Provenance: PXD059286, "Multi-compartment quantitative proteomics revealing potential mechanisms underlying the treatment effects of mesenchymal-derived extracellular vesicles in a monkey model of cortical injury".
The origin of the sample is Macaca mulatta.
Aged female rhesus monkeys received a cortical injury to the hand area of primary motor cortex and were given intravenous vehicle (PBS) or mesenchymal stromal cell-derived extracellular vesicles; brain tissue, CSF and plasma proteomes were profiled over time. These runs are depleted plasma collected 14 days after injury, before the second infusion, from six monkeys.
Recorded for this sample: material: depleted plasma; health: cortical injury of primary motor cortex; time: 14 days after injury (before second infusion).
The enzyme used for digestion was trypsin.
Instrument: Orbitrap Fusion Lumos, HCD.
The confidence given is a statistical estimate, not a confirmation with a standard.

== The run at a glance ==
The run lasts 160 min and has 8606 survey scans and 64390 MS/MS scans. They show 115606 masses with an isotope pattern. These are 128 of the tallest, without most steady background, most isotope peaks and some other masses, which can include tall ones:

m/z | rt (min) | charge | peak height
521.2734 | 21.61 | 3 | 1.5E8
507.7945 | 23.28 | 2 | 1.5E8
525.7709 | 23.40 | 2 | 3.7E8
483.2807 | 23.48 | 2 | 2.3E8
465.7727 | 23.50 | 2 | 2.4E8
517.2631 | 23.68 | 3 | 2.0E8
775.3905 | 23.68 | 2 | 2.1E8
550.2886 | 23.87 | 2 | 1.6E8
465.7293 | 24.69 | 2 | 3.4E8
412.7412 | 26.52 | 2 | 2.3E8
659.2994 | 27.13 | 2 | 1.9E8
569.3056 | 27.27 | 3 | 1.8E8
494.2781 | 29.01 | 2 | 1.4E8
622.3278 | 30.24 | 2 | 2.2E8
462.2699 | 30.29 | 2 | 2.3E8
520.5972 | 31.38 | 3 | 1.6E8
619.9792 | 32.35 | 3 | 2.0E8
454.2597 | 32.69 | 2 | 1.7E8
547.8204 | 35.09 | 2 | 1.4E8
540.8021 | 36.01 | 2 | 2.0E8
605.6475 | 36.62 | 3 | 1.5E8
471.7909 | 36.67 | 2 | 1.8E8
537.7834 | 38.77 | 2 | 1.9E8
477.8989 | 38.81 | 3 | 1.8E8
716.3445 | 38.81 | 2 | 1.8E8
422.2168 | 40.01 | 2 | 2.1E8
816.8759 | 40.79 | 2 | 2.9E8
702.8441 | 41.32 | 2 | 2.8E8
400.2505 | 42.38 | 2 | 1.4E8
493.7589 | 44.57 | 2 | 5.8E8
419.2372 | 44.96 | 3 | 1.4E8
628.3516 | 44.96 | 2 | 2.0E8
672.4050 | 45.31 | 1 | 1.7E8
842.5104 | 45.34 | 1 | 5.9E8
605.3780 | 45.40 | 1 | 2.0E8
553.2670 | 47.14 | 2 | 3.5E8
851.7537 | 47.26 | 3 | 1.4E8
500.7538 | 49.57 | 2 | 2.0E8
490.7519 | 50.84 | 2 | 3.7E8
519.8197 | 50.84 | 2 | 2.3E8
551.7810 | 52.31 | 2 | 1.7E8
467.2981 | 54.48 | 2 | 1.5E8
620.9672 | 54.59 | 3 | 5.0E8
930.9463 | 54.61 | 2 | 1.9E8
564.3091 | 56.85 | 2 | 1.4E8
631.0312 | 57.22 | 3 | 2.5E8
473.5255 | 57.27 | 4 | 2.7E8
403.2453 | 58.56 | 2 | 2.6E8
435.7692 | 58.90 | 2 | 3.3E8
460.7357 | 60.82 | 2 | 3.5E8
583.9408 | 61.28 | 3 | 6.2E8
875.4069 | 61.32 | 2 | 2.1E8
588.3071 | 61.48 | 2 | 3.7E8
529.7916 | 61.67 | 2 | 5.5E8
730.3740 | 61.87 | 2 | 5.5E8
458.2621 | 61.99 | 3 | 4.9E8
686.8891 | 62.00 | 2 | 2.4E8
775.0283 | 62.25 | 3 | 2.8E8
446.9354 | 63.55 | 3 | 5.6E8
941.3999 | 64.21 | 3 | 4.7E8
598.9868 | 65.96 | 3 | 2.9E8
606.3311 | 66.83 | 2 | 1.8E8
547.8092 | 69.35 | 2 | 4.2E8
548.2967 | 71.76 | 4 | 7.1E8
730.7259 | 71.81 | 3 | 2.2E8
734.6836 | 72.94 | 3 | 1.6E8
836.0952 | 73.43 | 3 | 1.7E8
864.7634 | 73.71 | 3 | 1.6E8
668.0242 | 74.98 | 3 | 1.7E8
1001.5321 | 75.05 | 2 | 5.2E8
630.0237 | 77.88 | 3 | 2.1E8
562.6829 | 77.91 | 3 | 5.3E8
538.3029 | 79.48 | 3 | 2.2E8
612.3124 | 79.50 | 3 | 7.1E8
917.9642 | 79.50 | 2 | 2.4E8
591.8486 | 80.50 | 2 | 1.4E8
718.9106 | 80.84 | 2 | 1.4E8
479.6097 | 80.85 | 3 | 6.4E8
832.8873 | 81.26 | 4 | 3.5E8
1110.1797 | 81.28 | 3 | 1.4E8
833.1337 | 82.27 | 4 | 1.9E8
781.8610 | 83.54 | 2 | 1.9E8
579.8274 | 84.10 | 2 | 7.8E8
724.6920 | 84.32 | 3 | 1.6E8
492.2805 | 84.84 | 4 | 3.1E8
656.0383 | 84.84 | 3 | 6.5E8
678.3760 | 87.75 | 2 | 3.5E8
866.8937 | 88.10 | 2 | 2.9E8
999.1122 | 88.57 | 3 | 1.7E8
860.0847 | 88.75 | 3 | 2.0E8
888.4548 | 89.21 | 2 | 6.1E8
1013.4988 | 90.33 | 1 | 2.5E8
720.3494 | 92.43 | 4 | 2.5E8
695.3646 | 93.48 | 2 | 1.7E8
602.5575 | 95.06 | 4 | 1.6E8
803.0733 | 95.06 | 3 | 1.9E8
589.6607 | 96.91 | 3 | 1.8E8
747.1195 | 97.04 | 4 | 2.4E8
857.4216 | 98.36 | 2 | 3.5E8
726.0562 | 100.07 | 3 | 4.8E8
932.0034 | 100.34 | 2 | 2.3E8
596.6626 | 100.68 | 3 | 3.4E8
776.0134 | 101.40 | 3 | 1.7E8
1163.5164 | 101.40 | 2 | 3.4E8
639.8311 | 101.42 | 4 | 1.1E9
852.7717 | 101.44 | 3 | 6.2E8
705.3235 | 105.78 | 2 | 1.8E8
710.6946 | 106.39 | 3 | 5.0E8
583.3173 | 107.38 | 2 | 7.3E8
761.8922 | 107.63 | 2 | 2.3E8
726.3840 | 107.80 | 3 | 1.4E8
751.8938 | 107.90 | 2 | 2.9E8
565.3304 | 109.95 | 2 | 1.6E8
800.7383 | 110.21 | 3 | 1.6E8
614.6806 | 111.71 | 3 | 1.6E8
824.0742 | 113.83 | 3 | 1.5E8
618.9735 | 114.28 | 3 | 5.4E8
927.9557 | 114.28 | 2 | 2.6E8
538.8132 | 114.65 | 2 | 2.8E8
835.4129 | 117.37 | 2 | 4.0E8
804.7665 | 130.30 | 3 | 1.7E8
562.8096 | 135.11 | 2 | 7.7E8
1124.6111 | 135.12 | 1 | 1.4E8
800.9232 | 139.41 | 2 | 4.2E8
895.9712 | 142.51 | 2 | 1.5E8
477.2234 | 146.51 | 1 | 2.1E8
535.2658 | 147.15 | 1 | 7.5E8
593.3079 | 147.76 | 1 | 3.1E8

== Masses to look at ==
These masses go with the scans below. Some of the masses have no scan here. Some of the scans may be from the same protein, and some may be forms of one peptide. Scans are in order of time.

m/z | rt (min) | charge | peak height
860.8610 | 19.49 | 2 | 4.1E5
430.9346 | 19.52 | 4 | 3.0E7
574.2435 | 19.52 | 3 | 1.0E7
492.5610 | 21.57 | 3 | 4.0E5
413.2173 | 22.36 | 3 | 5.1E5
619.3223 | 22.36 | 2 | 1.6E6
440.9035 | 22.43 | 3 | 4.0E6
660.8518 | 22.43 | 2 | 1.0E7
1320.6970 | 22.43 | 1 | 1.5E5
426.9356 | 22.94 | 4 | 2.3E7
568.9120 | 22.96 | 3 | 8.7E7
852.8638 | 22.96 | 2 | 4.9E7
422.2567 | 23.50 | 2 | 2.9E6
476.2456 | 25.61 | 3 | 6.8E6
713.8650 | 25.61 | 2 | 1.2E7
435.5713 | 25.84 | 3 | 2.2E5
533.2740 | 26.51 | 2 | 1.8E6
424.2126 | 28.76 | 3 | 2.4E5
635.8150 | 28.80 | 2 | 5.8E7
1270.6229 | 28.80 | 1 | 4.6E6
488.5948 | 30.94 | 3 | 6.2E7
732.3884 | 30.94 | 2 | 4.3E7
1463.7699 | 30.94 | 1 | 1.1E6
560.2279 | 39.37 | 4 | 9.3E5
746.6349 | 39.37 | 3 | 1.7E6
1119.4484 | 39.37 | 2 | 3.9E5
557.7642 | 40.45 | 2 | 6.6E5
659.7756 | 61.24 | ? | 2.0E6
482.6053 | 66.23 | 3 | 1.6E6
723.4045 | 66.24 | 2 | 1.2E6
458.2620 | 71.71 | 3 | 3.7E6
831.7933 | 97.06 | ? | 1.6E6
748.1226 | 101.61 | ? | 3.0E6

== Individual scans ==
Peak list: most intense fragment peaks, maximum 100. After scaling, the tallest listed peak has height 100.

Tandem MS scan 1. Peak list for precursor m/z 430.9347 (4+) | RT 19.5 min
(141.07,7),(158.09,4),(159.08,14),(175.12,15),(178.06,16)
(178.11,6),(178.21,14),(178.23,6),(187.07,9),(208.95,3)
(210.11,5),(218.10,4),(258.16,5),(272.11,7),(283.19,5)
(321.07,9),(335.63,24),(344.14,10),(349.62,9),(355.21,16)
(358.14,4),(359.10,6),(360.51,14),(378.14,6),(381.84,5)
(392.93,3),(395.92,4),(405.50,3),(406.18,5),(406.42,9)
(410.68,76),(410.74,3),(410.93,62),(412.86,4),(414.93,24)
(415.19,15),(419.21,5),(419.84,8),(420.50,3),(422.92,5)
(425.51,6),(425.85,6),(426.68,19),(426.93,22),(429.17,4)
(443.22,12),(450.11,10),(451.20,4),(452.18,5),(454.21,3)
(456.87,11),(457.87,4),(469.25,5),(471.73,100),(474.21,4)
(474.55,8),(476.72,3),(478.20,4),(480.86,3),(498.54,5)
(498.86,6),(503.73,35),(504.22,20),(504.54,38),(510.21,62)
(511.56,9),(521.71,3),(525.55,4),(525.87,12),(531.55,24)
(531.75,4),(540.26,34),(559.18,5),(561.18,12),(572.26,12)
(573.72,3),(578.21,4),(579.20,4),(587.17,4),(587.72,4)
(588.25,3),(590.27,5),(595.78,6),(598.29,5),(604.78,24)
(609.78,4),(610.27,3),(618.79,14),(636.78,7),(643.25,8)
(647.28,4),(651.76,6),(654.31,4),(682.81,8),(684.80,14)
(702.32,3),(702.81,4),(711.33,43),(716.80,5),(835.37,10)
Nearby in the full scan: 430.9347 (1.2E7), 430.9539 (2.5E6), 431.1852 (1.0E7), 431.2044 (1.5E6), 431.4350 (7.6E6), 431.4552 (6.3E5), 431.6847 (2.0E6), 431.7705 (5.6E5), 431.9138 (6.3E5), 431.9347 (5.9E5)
Leading candidate: KC(cam)C(cam)EHGMRENPM(ox)R
Certainty: 99%
Alternatives: none
Protein: Complement C3 (C3, H9EXI6)
Peak assignments: y1 +R (175.12), y3 +PM(ox) (419.21), y3^2 (210.11), y8^2 (503.73), y9^2 +H (572.26), y9^3 (381.84), y10^2 +E (636.78), y11^2 +C(cam) (716.80), y11^3 (478.20), y12^3 +C(cam) (531.55), b4 (578.21), b5^2 +H (358.14), b10^2 (651.76), y1-NH3 (158.09), y2-CH4SO (258.16), y3-CH4SO (355.21), y3-CH4SO^2 (178.11), y4-CH4SO (469.25), y5-CH4SO (598.29), y8-CH4SO^2 (471.73), y9-CH4SO^2 (540.26), y10-CH4SO^2 (604.78), y11-CH4SO^2 (684.80), b2-NH3 (272.11), b4-NH3 (561.18), b5-NH3^2 (349.62), b6-NH3^2 (378.14), b8-NH3^2 (521.71), b10-NH3^2 (643.25), precursor-CH4SO^4 (414.93), precursor-NH3^4 (426.68), precursor-CH4SO^4+i (415.19), precursor-NH3^4+i (426.93)

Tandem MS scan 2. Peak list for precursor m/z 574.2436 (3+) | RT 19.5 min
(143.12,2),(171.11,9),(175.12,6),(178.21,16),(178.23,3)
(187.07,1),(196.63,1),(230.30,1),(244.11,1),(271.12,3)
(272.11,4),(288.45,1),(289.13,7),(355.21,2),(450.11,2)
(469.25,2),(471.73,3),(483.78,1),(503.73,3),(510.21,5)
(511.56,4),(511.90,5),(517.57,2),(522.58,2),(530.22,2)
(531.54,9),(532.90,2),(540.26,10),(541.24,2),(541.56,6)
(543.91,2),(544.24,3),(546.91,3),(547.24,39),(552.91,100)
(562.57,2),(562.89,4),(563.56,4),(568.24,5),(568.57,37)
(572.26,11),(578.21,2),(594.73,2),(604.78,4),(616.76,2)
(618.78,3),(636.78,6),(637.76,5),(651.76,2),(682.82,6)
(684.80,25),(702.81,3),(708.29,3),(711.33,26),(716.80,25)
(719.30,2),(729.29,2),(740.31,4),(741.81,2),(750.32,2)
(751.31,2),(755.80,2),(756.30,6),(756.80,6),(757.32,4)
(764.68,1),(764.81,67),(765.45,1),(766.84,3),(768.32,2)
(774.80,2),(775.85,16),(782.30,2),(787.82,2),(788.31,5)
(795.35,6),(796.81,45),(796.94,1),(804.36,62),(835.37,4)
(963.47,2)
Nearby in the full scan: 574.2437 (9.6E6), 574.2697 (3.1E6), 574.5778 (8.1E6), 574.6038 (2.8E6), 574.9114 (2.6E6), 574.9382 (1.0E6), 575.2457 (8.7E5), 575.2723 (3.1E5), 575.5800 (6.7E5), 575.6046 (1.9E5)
Same neutral mass as scan 1, at another charge and at about the same time. The peaks in common include scan 1's b4, b10^2, y1, y8^2, y9^2, y10^2, y11^2 and y12^3.
Leading candidate: KC(cam)C(cam)EHGMRENPM(ox)R
Certainty: 95%
Alternatives: none
Protein: Complement C3 (C3, H9EXI6)
Peak assignments: y1 +R (175.12), y8^2 (503.73), y9^2 +H (572.26), y10^2 +E (636.78), y11^2 +C(cam) (716.80), y12^2 +C(cam) (796.81), y12^3 (531.54), b2 +KC(cam) (289.13), b4 +C(cam)E (578.21), b8^2 (530.22), b9^2 +E (594.73), b10^2 +N (651.76), y3-CH4SO (355.21), y4-CH4SO (469.25), y8-CH4SO^2 (471.73), y9-CH4SO^2 (540.26), y10-CH4SO^2 (604.78), y11-CH4SO^2 (684.80), y11-NH3^2 (708.29), y12-CH4SO^2 (764.81), y12-NH3^2 (788.31), b2-H2O (271.12), b2-NH3 (272.11), precursor-CH4SO^3 (552.91), precursor-H2O^3 (568.24), precursor-NH3^3 (568.57), int. C(cam)C(cam)E (450.11)

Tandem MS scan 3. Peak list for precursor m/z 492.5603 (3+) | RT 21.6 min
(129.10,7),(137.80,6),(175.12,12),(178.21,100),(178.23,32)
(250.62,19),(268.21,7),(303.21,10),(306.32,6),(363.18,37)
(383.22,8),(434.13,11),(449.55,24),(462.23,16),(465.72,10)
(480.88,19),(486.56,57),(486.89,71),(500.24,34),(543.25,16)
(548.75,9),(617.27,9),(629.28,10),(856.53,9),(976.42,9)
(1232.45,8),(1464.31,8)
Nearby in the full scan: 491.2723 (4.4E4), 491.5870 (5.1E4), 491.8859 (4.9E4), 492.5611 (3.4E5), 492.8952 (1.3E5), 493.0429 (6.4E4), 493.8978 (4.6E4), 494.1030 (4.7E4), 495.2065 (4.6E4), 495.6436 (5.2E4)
Leading candidate: ELRKC(cam)C(cam)EHGMR
Certainty: 90%
Alternatives: none
Protein: Complement C3 (C3, H9EXI6)
Peak assignments: y1 +R (175.12), y3 +GM (363.18), y4 +H (500.24), y4^2 (250.62), y5 +E (629.28), y9^2 (617.27), y10^3 +L (449.55), b7 (976.42), b8-NH3^2 (548.75), precursor-H2O^3 (486.56), precursor-NH3^3 (486.89)

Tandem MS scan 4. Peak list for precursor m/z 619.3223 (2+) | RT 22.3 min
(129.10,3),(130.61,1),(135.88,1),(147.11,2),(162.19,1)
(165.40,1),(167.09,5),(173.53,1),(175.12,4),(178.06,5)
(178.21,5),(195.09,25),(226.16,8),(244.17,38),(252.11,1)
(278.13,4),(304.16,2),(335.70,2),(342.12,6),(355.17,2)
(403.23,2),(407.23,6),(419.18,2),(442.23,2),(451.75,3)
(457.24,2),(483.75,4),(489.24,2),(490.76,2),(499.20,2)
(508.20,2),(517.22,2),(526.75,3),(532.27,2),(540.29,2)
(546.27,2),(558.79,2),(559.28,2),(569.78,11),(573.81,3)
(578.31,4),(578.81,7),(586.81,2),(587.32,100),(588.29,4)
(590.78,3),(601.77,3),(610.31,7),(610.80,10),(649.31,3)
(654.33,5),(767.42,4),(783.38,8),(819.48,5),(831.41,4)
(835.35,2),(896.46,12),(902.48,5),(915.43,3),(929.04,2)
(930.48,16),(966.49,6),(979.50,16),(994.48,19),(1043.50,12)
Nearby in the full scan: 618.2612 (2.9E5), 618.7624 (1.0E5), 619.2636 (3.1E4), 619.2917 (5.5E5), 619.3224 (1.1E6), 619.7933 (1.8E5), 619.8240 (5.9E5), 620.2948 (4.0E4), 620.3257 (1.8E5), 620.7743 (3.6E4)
Leading candidate: RM(ox)DKVGQYPK
Certainty: 90%
Alternatives: none
Protein: Complement C3 (C3, H9EXI6)
Peak assignments: y1 +K (147.11), y2 +P (244.17), y3 +Y (407.23), y7 (819.48), b3 +RM(ox)D (419.18), b7 (831.41), b8 +Y (994.48), b9^2 +P (546.27), y1-H2O (129.10), y2-H2O (226.16), y9-H2O^2 (532.27), b3-CH4SO (355.17), b7-CH4SO (767.42), b8-CH4SO (930.48), b8-NH3^2 (489.24), a8 (966.49), precursor-CH4SO^2 (587.32), precursor-H2O^2 (610.31), precursor-NH3^2 (610.80)
Likely also present: GHM(ox)LENHVER [z=2] - y1 (175.12), b2 (195.09), y2 (304.16), b3 (342.12), y3 (403.23), y4 (540.29), y5 (654.33), y6 (783.38), y7 (896.46), y8 (1043.50)

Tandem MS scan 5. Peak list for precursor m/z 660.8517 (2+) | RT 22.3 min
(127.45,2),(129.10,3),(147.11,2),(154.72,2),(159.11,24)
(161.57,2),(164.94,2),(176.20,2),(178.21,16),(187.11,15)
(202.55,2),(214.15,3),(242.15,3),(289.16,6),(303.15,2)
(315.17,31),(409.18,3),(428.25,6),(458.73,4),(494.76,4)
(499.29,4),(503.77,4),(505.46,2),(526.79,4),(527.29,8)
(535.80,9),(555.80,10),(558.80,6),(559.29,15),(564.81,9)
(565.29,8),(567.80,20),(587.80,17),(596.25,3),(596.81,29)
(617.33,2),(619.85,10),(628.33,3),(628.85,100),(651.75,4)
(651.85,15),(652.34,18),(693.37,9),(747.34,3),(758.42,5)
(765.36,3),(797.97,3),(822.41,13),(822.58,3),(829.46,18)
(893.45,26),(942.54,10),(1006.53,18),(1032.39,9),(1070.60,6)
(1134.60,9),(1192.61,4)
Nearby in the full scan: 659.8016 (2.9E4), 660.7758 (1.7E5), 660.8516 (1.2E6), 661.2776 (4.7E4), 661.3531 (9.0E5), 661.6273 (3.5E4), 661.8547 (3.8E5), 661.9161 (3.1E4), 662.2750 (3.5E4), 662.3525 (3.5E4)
Leading candidate: SVQLAEKRM(ox)DK
Certainty: 99%
Alternatives: none
Protein: Complement C3 (C3, H9EXI6)
Peak assignments: y1 +K (147.11), y3 +M(ox)D (409.18), y5 +KR (693.37), y6 +E (822.41), y7 +A (893.45), y8 +L (1006.53), y9 +Q (1134.60), y9^2 (567.80), y10^2 +V (617.33), b2 +SV (187.11), b3 +Q (315.17), b4 +L (428.25), b5 +A (499.29), b6 +E (628.33), b10^2 (587.80), y1-H2O (129.10), y6-CH4SO (758.42), y7-CH4SO (829.46), y8-CH4SO (942.54), y9-CH4SO (1070.60), y9-CH4SO^2 (535.80), y9-H2O^2 (558.80), y9-NH3^2 (559.29), a2 (159.11), precursor-CH4SO^2 (628.85), precursor-H2O^2 (651.85), precursor-NH3^2 (652.34), int. QL-CO (214.15), int. QL (242.15)

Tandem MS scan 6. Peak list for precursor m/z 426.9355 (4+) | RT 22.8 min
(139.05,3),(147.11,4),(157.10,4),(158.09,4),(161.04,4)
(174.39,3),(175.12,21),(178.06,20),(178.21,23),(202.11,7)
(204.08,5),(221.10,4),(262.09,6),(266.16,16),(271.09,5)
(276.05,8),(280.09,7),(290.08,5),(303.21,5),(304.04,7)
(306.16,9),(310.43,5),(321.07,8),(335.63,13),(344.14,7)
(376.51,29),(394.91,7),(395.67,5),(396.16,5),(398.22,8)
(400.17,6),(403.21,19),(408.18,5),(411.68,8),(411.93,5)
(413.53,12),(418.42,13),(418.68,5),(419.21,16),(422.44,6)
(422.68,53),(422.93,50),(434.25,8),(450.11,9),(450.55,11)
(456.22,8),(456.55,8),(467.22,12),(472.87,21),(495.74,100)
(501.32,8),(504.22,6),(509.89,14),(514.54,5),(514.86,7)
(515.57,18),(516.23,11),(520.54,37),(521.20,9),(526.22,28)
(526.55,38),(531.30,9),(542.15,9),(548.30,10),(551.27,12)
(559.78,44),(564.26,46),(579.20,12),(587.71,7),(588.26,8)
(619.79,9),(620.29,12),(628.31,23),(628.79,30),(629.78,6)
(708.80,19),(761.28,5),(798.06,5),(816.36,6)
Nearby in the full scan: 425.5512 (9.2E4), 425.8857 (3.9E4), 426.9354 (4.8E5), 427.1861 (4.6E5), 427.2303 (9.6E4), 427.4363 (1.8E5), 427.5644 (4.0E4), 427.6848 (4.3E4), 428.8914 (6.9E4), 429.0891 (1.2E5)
Relative to scan 2, this peptide measures about 16.00 Da lighter. The peaks in common include scan 2's y1. Shifted by that mass, divided by the ion's charge: scan 2's y8^2 to 495.74, y9^2 to 564.26, y10^2 to 628.79, y11^2 to 708.80, y12^3 to 526.22.
Leading candidate: KC(cam)C(cam)EHGMRENPMR
Certainty: 99%
Alternatives: none
Protein: Complement C3 (C3, H9EXI6)
Peak assignments: y1 +R (175.12), y2 +M (306.16), y3 +P (403.21), y3^2 (202.11), y7^2 (467.22), y8^2 +G (495.74), y9^2 +H (564.26), y9^3 (376.51), y10^2 +E (628.79), y11^2 +C(cam) (708.80), y11^3 (472.87), y12^3 +C(cam) (526.22), y12^4 (394.91), y1-NH3 (158.09), precursor-NH3^4 (422.68), int. C(cam)C(cam)E (450.11), precursor-NH3^4+i (422.93), y12^3+i (526.55)

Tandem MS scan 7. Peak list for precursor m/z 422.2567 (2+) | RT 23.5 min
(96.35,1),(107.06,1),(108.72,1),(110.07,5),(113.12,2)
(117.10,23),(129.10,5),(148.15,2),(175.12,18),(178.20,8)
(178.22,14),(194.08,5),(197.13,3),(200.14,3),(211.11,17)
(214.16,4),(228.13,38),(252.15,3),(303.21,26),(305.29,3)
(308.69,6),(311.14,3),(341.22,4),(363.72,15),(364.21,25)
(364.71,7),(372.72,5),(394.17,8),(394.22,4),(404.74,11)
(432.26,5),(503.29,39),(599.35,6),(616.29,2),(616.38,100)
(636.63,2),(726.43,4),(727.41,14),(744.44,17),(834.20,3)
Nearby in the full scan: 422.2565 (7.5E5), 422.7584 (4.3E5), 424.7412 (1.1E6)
Leading candidate: VQLAEKR
Certainty: 99%
Alternatives: none
Protein: Complement C3 (C3, H9EXI6)
Peak assignments: y1 +R (175.12), y2 +K (303.21), y3 +E (432.26), y4 +A (503.29), y4^2 (252.15), y5 +L (616.38), y5^2 (308.69), y6 +Q (744.44), y6^2 (372.72), b2 +VQ (228.13), b3 +L (341.22), y5-NH3 (599.35), y6-H2O (726.43), y6-NH3 (727.41), y6-H2O^2 (363.72), y6-NH3^2 (364.21), b2-NH3 (211.11), a2 (200.14)

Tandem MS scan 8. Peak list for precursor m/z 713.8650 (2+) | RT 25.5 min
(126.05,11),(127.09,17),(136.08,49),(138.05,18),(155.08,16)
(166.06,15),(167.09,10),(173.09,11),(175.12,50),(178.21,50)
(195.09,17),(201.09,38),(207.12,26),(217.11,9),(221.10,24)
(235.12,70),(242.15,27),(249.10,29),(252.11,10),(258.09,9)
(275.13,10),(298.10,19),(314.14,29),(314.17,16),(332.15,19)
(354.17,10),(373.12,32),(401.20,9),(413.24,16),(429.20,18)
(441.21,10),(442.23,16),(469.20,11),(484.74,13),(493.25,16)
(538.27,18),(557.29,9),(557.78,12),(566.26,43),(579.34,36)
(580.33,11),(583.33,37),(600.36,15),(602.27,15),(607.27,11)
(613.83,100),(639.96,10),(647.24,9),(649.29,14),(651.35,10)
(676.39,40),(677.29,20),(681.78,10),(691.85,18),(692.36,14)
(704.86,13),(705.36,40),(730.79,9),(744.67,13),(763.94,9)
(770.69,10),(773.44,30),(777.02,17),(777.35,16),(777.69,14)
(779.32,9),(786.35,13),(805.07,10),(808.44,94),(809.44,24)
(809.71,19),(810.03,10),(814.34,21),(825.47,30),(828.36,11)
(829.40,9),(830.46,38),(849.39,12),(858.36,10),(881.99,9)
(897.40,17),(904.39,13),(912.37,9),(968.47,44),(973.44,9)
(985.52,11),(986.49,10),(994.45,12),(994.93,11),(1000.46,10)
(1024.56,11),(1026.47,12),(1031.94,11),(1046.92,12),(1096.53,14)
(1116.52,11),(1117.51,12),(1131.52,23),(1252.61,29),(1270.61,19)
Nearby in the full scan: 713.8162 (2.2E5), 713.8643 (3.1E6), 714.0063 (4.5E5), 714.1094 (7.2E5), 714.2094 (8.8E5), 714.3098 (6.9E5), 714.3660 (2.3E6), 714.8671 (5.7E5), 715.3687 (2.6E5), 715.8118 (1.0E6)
Leading candidate: AELQC(cam)PQPATRR
Certainty: 99%
Alternatives: none
Protein: Complement C3 (C3, H9EXI6)
Peak assignments: y1 +R (175.12), y5 (600.36), y7 +PQ (825.47), y7^2 (413.24), y8 +C(cam) (985.52), y8^2 (493.25), y9^2 +Q (557.29), y10^2 +L (613.83), b2 +AE (201.09), b3 +L (314.17), b4 +Q (442.23), b5 +C(cam) (602.27), b10 (1096.53), b11 +R (1252.61), y5-NH3 (583.33), y7-NH3 (808.44), y8-NH3 (968.47), y8-NH3^2 (484.74), a2 (173.09), precursor-H2O^2 (704.86), precursor-NH3^2 (705.36), int. PQPATR (651.35)

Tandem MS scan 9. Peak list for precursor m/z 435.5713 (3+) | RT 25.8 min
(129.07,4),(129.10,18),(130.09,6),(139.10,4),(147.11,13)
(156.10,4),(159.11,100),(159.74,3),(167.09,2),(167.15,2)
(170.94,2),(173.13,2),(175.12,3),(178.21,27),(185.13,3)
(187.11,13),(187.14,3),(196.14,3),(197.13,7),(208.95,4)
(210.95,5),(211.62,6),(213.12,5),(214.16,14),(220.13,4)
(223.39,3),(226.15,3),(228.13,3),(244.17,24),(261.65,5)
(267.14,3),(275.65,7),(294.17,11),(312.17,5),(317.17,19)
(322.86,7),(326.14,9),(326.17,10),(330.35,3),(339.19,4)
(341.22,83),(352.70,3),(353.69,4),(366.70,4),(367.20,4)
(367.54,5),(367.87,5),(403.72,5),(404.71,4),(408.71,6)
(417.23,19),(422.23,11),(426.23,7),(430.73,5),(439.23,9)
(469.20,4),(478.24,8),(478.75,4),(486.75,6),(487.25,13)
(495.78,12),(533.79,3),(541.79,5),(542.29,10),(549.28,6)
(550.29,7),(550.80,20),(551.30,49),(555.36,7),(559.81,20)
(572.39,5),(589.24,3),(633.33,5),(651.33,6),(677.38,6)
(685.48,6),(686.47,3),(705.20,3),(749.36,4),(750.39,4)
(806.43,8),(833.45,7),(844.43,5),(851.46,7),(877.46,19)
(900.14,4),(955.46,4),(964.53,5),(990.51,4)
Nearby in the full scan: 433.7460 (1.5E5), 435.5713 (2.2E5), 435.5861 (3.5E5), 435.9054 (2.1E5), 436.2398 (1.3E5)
Relative to scan 5, this peptide measures about 16.00 Da lighter. Shared peaks include scan 5's b2 and y1. Shifted by that mass, divided by the ion's charge: that scan's y5 to 677.38, y6 to 806.43, y7 to 877.46, y9^2 to 559.81.
Leading candidate: SVQLAEKRMDK
Certainty: 99%
Alternatives: none
Protein: Complement C3 (C3, H9EXI6)
Peak assignments: y1 +K (147.11), y4 +RMD (549.28), y5 +K (677.38), y5^2 (339.19), y6 +E (806.43), y6^2 (403.72), y7 +A (877.46), y7^2 (439.23), y8^2 +L (495.78), y9^2 +Q (559.81), b2 +SV (187.11), y1-H2O (129.10), y1-NH3 (130.09), y7-NH3^2 (430.73), y8-NH3^2 (487.25), y9-H2O^2 (550.80), y9-NH3^2 (551.30), a2 (159.11), int. VQL (341.22)

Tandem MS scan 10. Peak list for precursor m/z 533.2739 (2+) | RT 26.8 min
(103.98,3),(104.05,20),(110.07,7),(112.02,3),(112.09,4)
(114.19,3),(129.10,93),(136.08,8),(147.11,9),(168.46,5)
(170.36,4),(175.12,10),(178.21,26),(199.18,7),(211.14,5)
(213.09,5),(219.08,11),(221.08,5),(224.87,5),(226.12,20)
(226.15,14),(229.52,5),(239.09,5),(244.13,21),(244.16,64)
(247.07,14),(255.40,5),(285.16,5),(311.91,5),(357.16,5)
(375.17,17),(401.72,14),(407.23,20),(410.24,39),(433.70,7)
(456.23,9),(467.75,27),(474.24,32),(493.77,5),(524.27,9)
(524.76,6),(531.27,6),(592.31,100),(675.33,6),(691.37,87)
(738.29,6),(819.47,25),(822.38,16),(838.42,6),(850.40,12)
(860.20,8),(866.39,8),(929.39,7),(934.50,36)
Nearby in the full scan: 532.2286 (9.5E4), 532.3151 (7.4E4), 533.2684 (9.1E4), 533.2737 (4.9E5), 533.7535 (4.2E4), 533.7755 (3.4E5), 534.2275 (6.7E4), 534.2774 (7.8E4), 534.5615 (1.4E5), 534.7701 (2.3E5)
Relative to scan 4, the neutral mass is about 172.10 Da lighter. Shared peaks include that scan's y1, y2, y3 and y7. Shifted by that mass: scan 4's b3 to 247.07 (b2 here), b8 to 822.38 (b7 here).
Leading candidate: MDKVGQYPK
Certainty: 99%
Alternatives: none
Protein: Complement C3 (C3, H9EXI6)
Peak assignments: y1 +K (147.11), y2 +P (244.16), y3 +Y (407.23), y5 +GQ (592.31), y6 +V (691.37), y7 +K (819.47), y7^2 (410.24), y8 +D (934.50), y8^2 (467.75), b2 +MD (247.07), b3 +K (375.17), b4 +V (474.24), b7 +GQY (822.38), y1-H2O (129.10), y2-H2O (226.15), y7-NH3^2 (401.72), b3-H2O (357.16), b4-H2O (456.23), a2 (219.08), precursor-H2O^2 (524.27), precursor-NH3^2 (524.76), int. DK (244.13), int. VGQ (285.16), Imm-M (104.05), Imm-Y (136.08)

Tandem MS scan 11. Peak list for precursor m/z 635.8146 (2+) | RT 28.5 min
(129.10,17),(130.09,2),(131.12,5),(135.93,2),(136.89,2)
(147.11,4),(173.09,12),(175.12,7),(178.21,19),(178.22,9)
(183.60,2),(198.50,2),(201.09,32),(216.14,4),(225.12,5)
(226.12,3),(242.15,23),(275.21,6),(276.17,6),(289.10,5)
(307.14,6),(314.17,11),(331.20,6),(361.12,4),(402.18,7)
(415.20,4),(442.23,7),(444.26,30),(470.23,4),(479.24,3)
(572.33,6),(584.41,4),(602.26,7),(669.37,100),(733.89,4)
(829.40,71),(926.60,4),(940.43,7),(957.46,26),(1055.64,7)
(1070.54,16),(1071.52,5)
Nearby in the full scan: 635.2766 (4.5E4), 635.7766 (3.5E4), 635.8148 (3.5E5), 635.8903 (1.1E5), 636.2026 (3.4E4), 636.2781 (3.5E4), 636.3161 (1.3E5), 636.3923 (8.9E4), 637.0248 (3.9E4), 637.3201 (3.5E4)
Compared with scan 8, the neutral mass is about 156.10 Da lighter. Recurring here: scan 8's b2, b3, b4, b5 and y1. Shifted by that mass, divided by the ion's charge: scan 8's y5 to 444.26 (y4 here), y7 to 669.37 (y6 here), y8 to 829.40 (y7 here), y8^2 to 415.20 (y7^2 here), y9^2 to 479.24 (y8^2 here).
Leading candidate: AELQC(cam)PQPATR
Certainty: 99%
Alternatives: none
Protein: Complement C3 (C3, H9EXI6)
Peak assignments: y1 +R (175.12), y2 +T (276.17), y4 +PA (444.26), y6 +PQ (669.37), y7 +C(cam) (829.40), y7^2 (415.20), y8 +Q (957.46), y8^2 (479.24), y9 +L (1070.54), b2 +AE (201.09), b3 +L (314.17), b4 +Q (442.23), b5 +C(cam) (602.26), y8-NH3 (940.43), y8-H2O^2 (470.23), a2 (173.09), int. PQ (226.12), int. LQ (242.15), int. QC(cam) (289.10), int. LQC(cam) (402.18)

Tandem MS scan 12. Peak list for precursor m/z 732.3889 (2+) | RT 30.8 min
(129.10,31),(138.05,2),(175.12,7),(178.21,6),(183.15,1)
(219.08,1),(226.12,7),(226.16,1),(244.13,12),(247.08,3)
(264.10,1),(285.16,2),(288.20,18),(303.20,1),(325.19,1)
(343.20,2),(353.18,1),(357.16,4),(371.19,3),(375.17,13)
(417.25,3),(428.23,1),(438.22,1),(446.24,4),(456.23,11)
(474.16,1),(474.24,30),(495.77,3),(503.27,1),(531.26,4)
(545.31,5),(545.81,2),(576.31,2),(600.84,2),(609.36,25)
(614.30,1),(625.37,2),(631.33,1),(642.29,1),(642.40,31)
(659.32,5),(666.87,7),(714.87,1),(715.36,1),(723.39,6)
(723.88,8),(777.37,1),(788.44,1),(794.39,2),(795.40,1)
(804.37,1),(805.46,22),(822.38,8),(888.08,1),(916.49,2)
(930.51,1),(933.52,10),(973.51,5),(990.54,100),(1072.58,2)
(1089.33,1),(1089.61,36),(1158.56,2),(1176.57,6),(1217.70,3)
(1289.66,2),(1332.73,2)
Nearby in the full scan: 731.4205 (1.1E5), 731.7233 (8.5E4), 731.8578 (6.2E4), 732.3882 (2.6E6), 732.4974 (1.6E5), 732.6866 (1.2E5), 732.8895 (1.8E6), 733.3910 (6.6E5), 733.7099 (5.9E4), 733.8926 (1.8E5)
Relative to scan 10, the neutral mass is about 398.23 Da heavier. The peaks in common include that scan's b2, b3, b4 and b7. Moved by the same mass: that scan's y2 to 642.40 (y5 here), y3 to 805.46 (y6 here), y5 to 990.54 (y8 here), y6 to 1089.61 (y9 here), y7 to 1217.70 (y10 here).
Leading candidate: MDKVGQYPKELR
Certainty: 99%
Alternatives: none
Protein: Complement C3 (C3, H9EXI6)
Peak assignments: y1 +R (175.12), y2 +L (288.20), y3 +E (417.25), y5 +PK (642.40), y6 +Y (805.46), y7 +Q (933.52), y8 +G (990.54), y8^2 (495.77), y9 +V (1089.61), y9^2 (545.31), y10 +K (1217.70), y10^2 (609.36), y11 +D (1332.73), y11^2 (666.87), b2 +MD (247.08), b3 +K (375.17), b4 +V (474.24), b5 +G (531.26), b6 +Q (659.32), b7 +Y (822.38), b10 +PKE (1176.57), b11 +L (1289.66), y5-NH3 (625.37), y7-NH3 (916.49), y8-NH3 (973.51), y9-NH3 (1072.58), y10-NH3^2 (600.84), b3-H2O (357.16), b4-H2O (456.23), b6-NH3 (642.29), b7-H2O (804.37), b10-H2O (1158.56), a2 (219.08), a4 (446.24), a7 (794.39), precursor-H2O^2 (723.39), precursor-NH3^2 (723.88), int. PK (226.16), int. DK (244.13), int. VGQ (285.16), int. DKV (343.20)

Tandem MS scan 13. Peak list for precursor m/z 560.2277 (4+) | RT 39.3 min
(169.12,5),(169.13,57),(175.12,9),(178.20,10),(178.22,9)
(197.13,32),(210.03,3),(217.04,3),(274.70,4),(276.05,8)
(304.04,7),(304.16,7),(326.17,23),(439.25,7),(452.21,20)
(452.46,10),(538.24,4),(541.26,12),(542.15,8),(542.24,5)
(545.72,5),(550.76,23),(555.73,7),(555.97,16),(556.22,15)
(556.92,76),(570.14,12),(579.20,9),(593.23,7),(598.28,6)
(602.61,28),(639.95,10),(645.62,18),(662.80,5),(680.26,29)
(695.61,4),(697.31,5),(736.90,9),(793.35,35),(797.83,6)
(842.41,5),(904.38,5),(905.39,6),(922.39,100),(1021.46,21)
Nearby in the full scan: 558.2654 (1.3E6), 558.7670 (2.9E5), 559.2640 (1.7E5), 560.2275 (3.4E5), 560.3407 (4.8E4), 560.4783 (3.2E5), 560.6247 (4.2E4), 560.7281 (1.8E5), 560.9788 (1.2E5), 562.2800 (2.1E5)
Leading candidate: C(pyrocam)C(cam)EHGMRENPMRFSC(cam)QR
Certainty: 90%
Alternatives: none
Protein: Complement C3 (C3, H9EXI6)
Peak assignments: y1 +R (175.12), y5 (697.31), y8^2 +PMR (541.26), y9^2 +N (598.28), y10^2 +E (662.80), y13^3 +GMR (556.92), y14^3 +H (602.61), y14^4 (452.21), y15^3 +E (645.62), b2 +C(pyrocam)C(cam) (304.04), b4 +EH (570.14), b9^2 (579.20), a2 (276.05), a4 (542.15), precursor-H2O^4 (555.73), precursor-NH3^4 (555.97), y14^4+i (452.46), precursor-NH3^4+i (556.22)

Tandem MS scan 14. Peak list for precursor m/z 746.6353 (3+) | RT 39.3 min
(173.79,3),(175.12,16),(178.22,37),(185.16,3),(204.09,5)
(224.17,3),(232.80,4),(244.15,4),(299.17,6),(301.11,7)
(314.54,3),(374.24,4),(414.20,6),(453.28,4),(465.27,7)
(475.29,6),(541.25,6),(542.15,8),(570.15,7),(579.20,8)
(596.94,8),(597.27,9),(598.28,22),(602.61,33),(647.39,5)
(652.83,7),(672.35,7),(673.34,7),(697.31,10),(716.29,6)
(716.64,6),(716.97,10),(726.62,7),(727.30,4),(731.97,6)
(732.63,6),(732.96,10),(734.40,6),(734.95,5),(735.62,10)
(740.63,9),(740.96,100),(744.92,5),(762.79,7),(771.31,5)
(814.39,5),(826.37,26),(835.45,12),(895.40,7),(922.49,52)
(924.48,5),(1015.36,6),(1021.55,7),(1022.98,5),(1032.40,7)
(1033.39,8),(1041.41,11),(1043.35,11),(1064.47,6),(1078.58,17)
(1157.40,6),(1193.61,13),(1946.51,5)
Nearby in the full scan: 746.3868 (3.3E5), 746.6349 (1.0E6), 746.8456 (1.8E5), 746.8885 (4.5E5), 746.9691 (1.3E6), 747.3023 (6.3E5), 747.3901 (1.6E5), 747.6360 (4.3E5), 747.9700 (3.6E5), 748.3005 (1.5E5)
Leading candidate: C(pyrocam)C(cam)EHGMRENPMRFSC(cam)QR
Certainty: 35%
Alternatives: none
Protein: Complement C3 (C3, H9EXI6), if the peptide is right
Peak assignments: y1 +R (175.12), y5 (697.31), y8^2 +PMR (541.25), y9^2 +N (598.28), y14^3 (602.61), b4 (570.15), b8 (1043.35), b9 +N (1157.40), b9^2 (579.20), b12^2 +PMR (771.31), b16^2 (1032.40), y8-NH3 (1064.47), y13-NH3^2 (826.37), b12-NH3^2 (762.79), a4 (542.15), a8 (1015.36), precursor-H2O^3 (740.63), precursor-NH3^3 (740.96)

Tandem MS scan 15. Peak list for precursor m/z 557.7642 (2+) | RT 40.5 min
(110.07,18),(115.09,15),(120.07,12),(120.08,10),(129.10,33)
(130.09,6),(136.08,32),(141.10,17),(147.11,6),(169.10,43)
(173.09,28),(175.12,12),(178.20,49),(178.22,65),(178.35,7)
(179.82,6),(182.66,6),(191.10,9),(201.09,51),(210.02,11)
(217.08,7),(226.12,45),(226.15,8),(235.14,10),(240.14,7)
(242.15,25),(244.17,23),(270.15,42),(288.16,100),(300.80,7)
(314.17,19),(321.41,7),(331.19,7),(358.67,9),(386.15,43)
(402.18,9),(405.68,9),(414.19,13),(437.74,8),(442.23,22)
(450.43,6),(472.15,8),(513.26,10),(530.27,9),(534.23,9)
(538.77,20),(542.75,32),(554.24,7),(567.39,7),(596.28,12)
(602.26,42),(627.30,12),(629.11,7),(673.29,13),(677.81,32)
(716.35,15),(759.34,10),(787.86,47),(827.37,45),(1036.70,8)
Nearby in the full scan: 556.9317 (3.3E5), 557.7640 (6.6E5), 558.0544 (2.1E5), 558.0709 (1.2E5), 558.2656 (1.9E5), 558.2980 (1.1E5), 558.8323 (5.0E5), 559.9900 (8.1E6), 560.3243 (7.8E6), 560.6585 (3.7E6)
Compared with scan 11, the neutral mass is about 156.10 Da lighter. Recurring here: that scan's b2, b3, b4 and b5. Moved by the same mass: scan 11's y2 to 120.07 (y1 here), y4 to 288.16 (y3 here), y6 to 513.26 (y5 here), y7 to 673.29 (y6 here).
Leading candidate: AELQC(cam)PQPAT
Certainty: 99%
Alternatives: none
Protein: Complement C3 (C3, H9EXI6)
Peak assignments: y1 +T (120.07), y2 +A (191.10), y3 +P (288.16), y5 +PQ (513.26), y6 +C(cam) (673.29), b2 +AE (201.09), b3 +L (314.17), b4 +Q (442.23), b5 +C(cam) (602.26), b7 +PQ (827.37), y3-H2O (270.15), a2 (173.09), int. QC(cam)P (386.15), int. LQC(cam) (402.18)

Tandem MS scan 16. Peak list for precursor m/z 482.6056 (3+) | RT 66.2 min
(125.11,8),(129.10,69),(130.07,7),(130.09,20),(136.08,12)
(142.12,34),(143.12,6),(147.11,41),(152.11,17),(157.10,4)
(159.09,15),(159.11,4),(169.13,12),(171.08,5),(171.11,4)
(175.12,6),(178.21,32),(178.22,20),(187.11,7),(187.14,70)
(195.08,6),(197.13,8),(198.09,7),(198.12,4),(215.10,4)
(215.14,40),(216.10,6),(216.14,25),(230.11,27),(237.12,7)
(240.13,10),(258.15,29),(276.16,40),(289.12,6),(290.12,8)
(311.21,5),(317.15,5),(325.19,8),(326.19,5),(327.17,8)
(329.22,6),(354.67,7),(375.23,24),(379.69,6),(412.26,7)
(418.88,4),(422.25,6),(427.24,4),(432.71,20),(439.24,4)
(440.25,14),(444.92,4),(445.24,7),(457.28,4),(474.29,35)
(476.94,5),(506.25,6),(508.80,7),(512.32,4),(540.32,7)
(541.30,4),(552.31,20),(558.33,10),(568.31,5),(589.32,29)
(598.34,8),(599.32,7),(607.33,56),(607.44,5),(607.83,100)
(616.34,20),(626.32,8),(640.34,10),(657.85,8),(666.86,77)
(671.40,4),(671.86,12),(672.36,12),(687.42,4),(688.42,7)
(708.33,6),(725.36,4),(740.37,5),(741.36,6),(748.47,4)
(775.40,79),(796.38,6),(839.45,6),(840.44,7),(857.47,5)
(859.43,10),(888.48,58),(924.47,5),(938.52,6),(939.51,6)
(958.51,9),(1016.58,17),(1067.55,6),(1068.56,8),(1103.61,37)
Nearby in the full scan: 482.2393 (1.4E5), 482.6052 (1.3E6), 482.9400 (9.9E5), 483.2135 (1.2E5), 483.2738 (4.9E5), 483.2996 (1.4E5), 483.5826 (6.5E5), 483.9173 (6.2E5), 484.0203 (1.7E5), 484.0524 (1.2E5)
Leading candidate: LTQSKIWDVVEK
Certainty: 99%
Alternatives: none
Protein: Complement C3 (C3, H9EXI6)
Peak assignments: y1 +K (147.11), y2 +E (276.16), y3 +V (375.23), y4 +V (474.29), y5 +D (589.32), y6 +W (775.40), y7 +I (888.48), y8 +K (1016.58), y8^2 (508.80), y9 +S (1103.61), y9^2 (552.31), y10^2 +Q (616.34), y11^2 +T (666.86), b2 +LT (215.14), b5 +QSK (558.33), b6 +I (671.40), y1-H2O (129.10), y1-NH3 (130.09), y2-H2O (258.15), y6-NH3^2 (379.69), y10-H2O^2 (607.33), y10-NH3^2 (607.83), y11-H2O^2 (657.85), b2-H2O (197.13), b3-H2O (325.19), b5-H2O (540.32), b5-NH3 (541.30), a2 (187.14), int. DV-CO (187.11), int. QS-H2O (198.09), int. SK-H2O (198.12), int. DV (215.10), int. QS (216.10), int. SK (216.14), int. TQ (230.11), int. SKI-H2O (311.21), int. TQS (317.15), int. SKI (329.22), int. TQSK (445.24), int. QSKI (457.28), Imm-W (159.09)

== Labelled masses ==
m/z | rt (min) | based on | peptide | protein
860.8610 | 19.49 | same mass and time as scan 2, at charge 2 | KC(cam)C(cam)EHGMRENPM(ox)R | Complement C3 (H9EXI6)
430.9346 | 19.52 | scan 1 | KC(cam)C(cam)EHGMRENPM(ox)R | Complement C3 (H9EXI6)
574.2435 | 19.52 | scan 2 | KC(cam)C(cam)EHGMRENPM(ox)R | Complement C3 (H9EXI6)
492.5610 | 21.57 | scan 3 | ELRKC(cam)C(cam)EHGMR | Complement C3 (H9EXI6)
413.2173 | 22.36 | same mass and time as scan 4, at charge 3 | RM(ox)DKVGQYPK | Complement C3 (H9EXI6)
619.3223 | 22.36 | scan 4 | RM(ox)DKVGQYPK | Complement C3 (H9EXI6)
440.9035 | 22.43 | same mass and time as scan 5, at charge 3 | SVQLAEKRM(ox)DK | Complement C3 (H9EXI6)
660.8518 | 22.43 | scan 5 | SVQLAEKRM(ox)DK | Complement C3 (H9EXI6)
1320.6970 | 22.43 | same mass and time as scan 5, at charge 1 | SVQLAEKRM(ox)DK | Complement C3 (H9EXI6)
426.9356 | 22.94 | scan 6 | KC(cam)C(cam)EHGMRENPMR | Complement C3 (H9EXI6)
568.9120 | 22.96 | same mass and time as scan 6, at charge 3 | KC(cam)C(cam)EHGMRENPMR | Complement C3 (H9EXI6)
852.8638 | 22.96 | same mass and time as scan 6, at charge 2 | KC(cam)C(cam)EHGMRENPMR | Complement C3 (H9EXI6)
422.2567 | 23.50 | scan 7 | VQLAEKR | Complement C3 (H9EXI6)
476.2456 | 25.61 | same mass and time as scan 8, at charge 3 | AELQC(cam)PQPATRR | Complement C3 (H9EXI6)
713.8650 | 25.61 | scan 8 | AELQC(cam)PQPATRR | Complement C3 (H9EXI6)
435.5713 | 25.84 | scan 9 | SVQLAEKRMDK | Complement C3 (H9EXI6)
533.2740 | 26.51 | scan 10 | MDKVGQYPK | Complement C3 (H9EXI6)
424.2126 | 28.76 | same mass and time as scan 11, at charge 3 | AELQC(cam)PQPATR | Complement C3 (H9EXI6)
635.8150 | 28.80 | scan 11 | AELQC(cam)PQPATR | Complement C3 (H9EXI6)
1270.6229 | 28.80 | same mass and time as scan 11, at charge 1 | AELQC(cam)PQPATR | Complement C3 (H9EXI6)
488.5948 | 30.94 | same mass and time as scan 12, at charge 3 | MDKVGQYPKELR | Complement C3 (H9EXI6)
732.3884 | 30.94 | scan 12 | MDKVGQYPKELR | Complement C3 (H9EXI6)
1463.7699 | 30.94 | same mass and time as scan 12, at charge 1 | MDKVGQYPKELR | Complement C3 (H9EXI6)
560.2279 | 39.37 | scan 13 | C(pyrocam)C(cam)EHGMRENPMRFSC(cam)QR | Complement C3 (H9EXI6)
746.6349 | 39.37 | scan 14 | C(pyrocam)C(cam)EHGMRENPMRFSC(cam)QR (only a guess) | Complement C3 (H9EXI6), if the peptide is right
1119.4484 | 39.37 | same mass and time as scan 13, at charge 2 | C(pyrocam)C(cam)EHGMRENPMRFSC(cam)QR | Complement C3 (H9EXI6)
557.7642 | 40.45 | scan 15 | AELQC(cam)PQPAT | Complement C3 (H9EXI6)
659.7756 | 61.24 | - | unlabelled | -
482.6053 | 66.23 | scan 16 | LTQSKIWDVVEK | Complement C3 (H9EXI6)
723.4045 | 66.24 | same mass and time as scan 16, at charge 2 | LTQSKIWDVVEK | Complement C3 (H9EXI6)
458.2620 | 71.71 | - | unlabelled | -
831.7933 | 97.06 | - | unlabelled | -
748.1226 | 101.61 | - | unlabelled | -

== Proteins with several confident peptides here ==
- Scans 1, 2, 3, 4, 5, 6, 7, 8, 9, 10, 11, 12, 13, 15 and 16: 12 peptides of Complement C3 (C3, H9EXI6). These scans cover residues 611-622, 658-669 and 672-709 of its 1663 residues. Scan 14 may belong here too.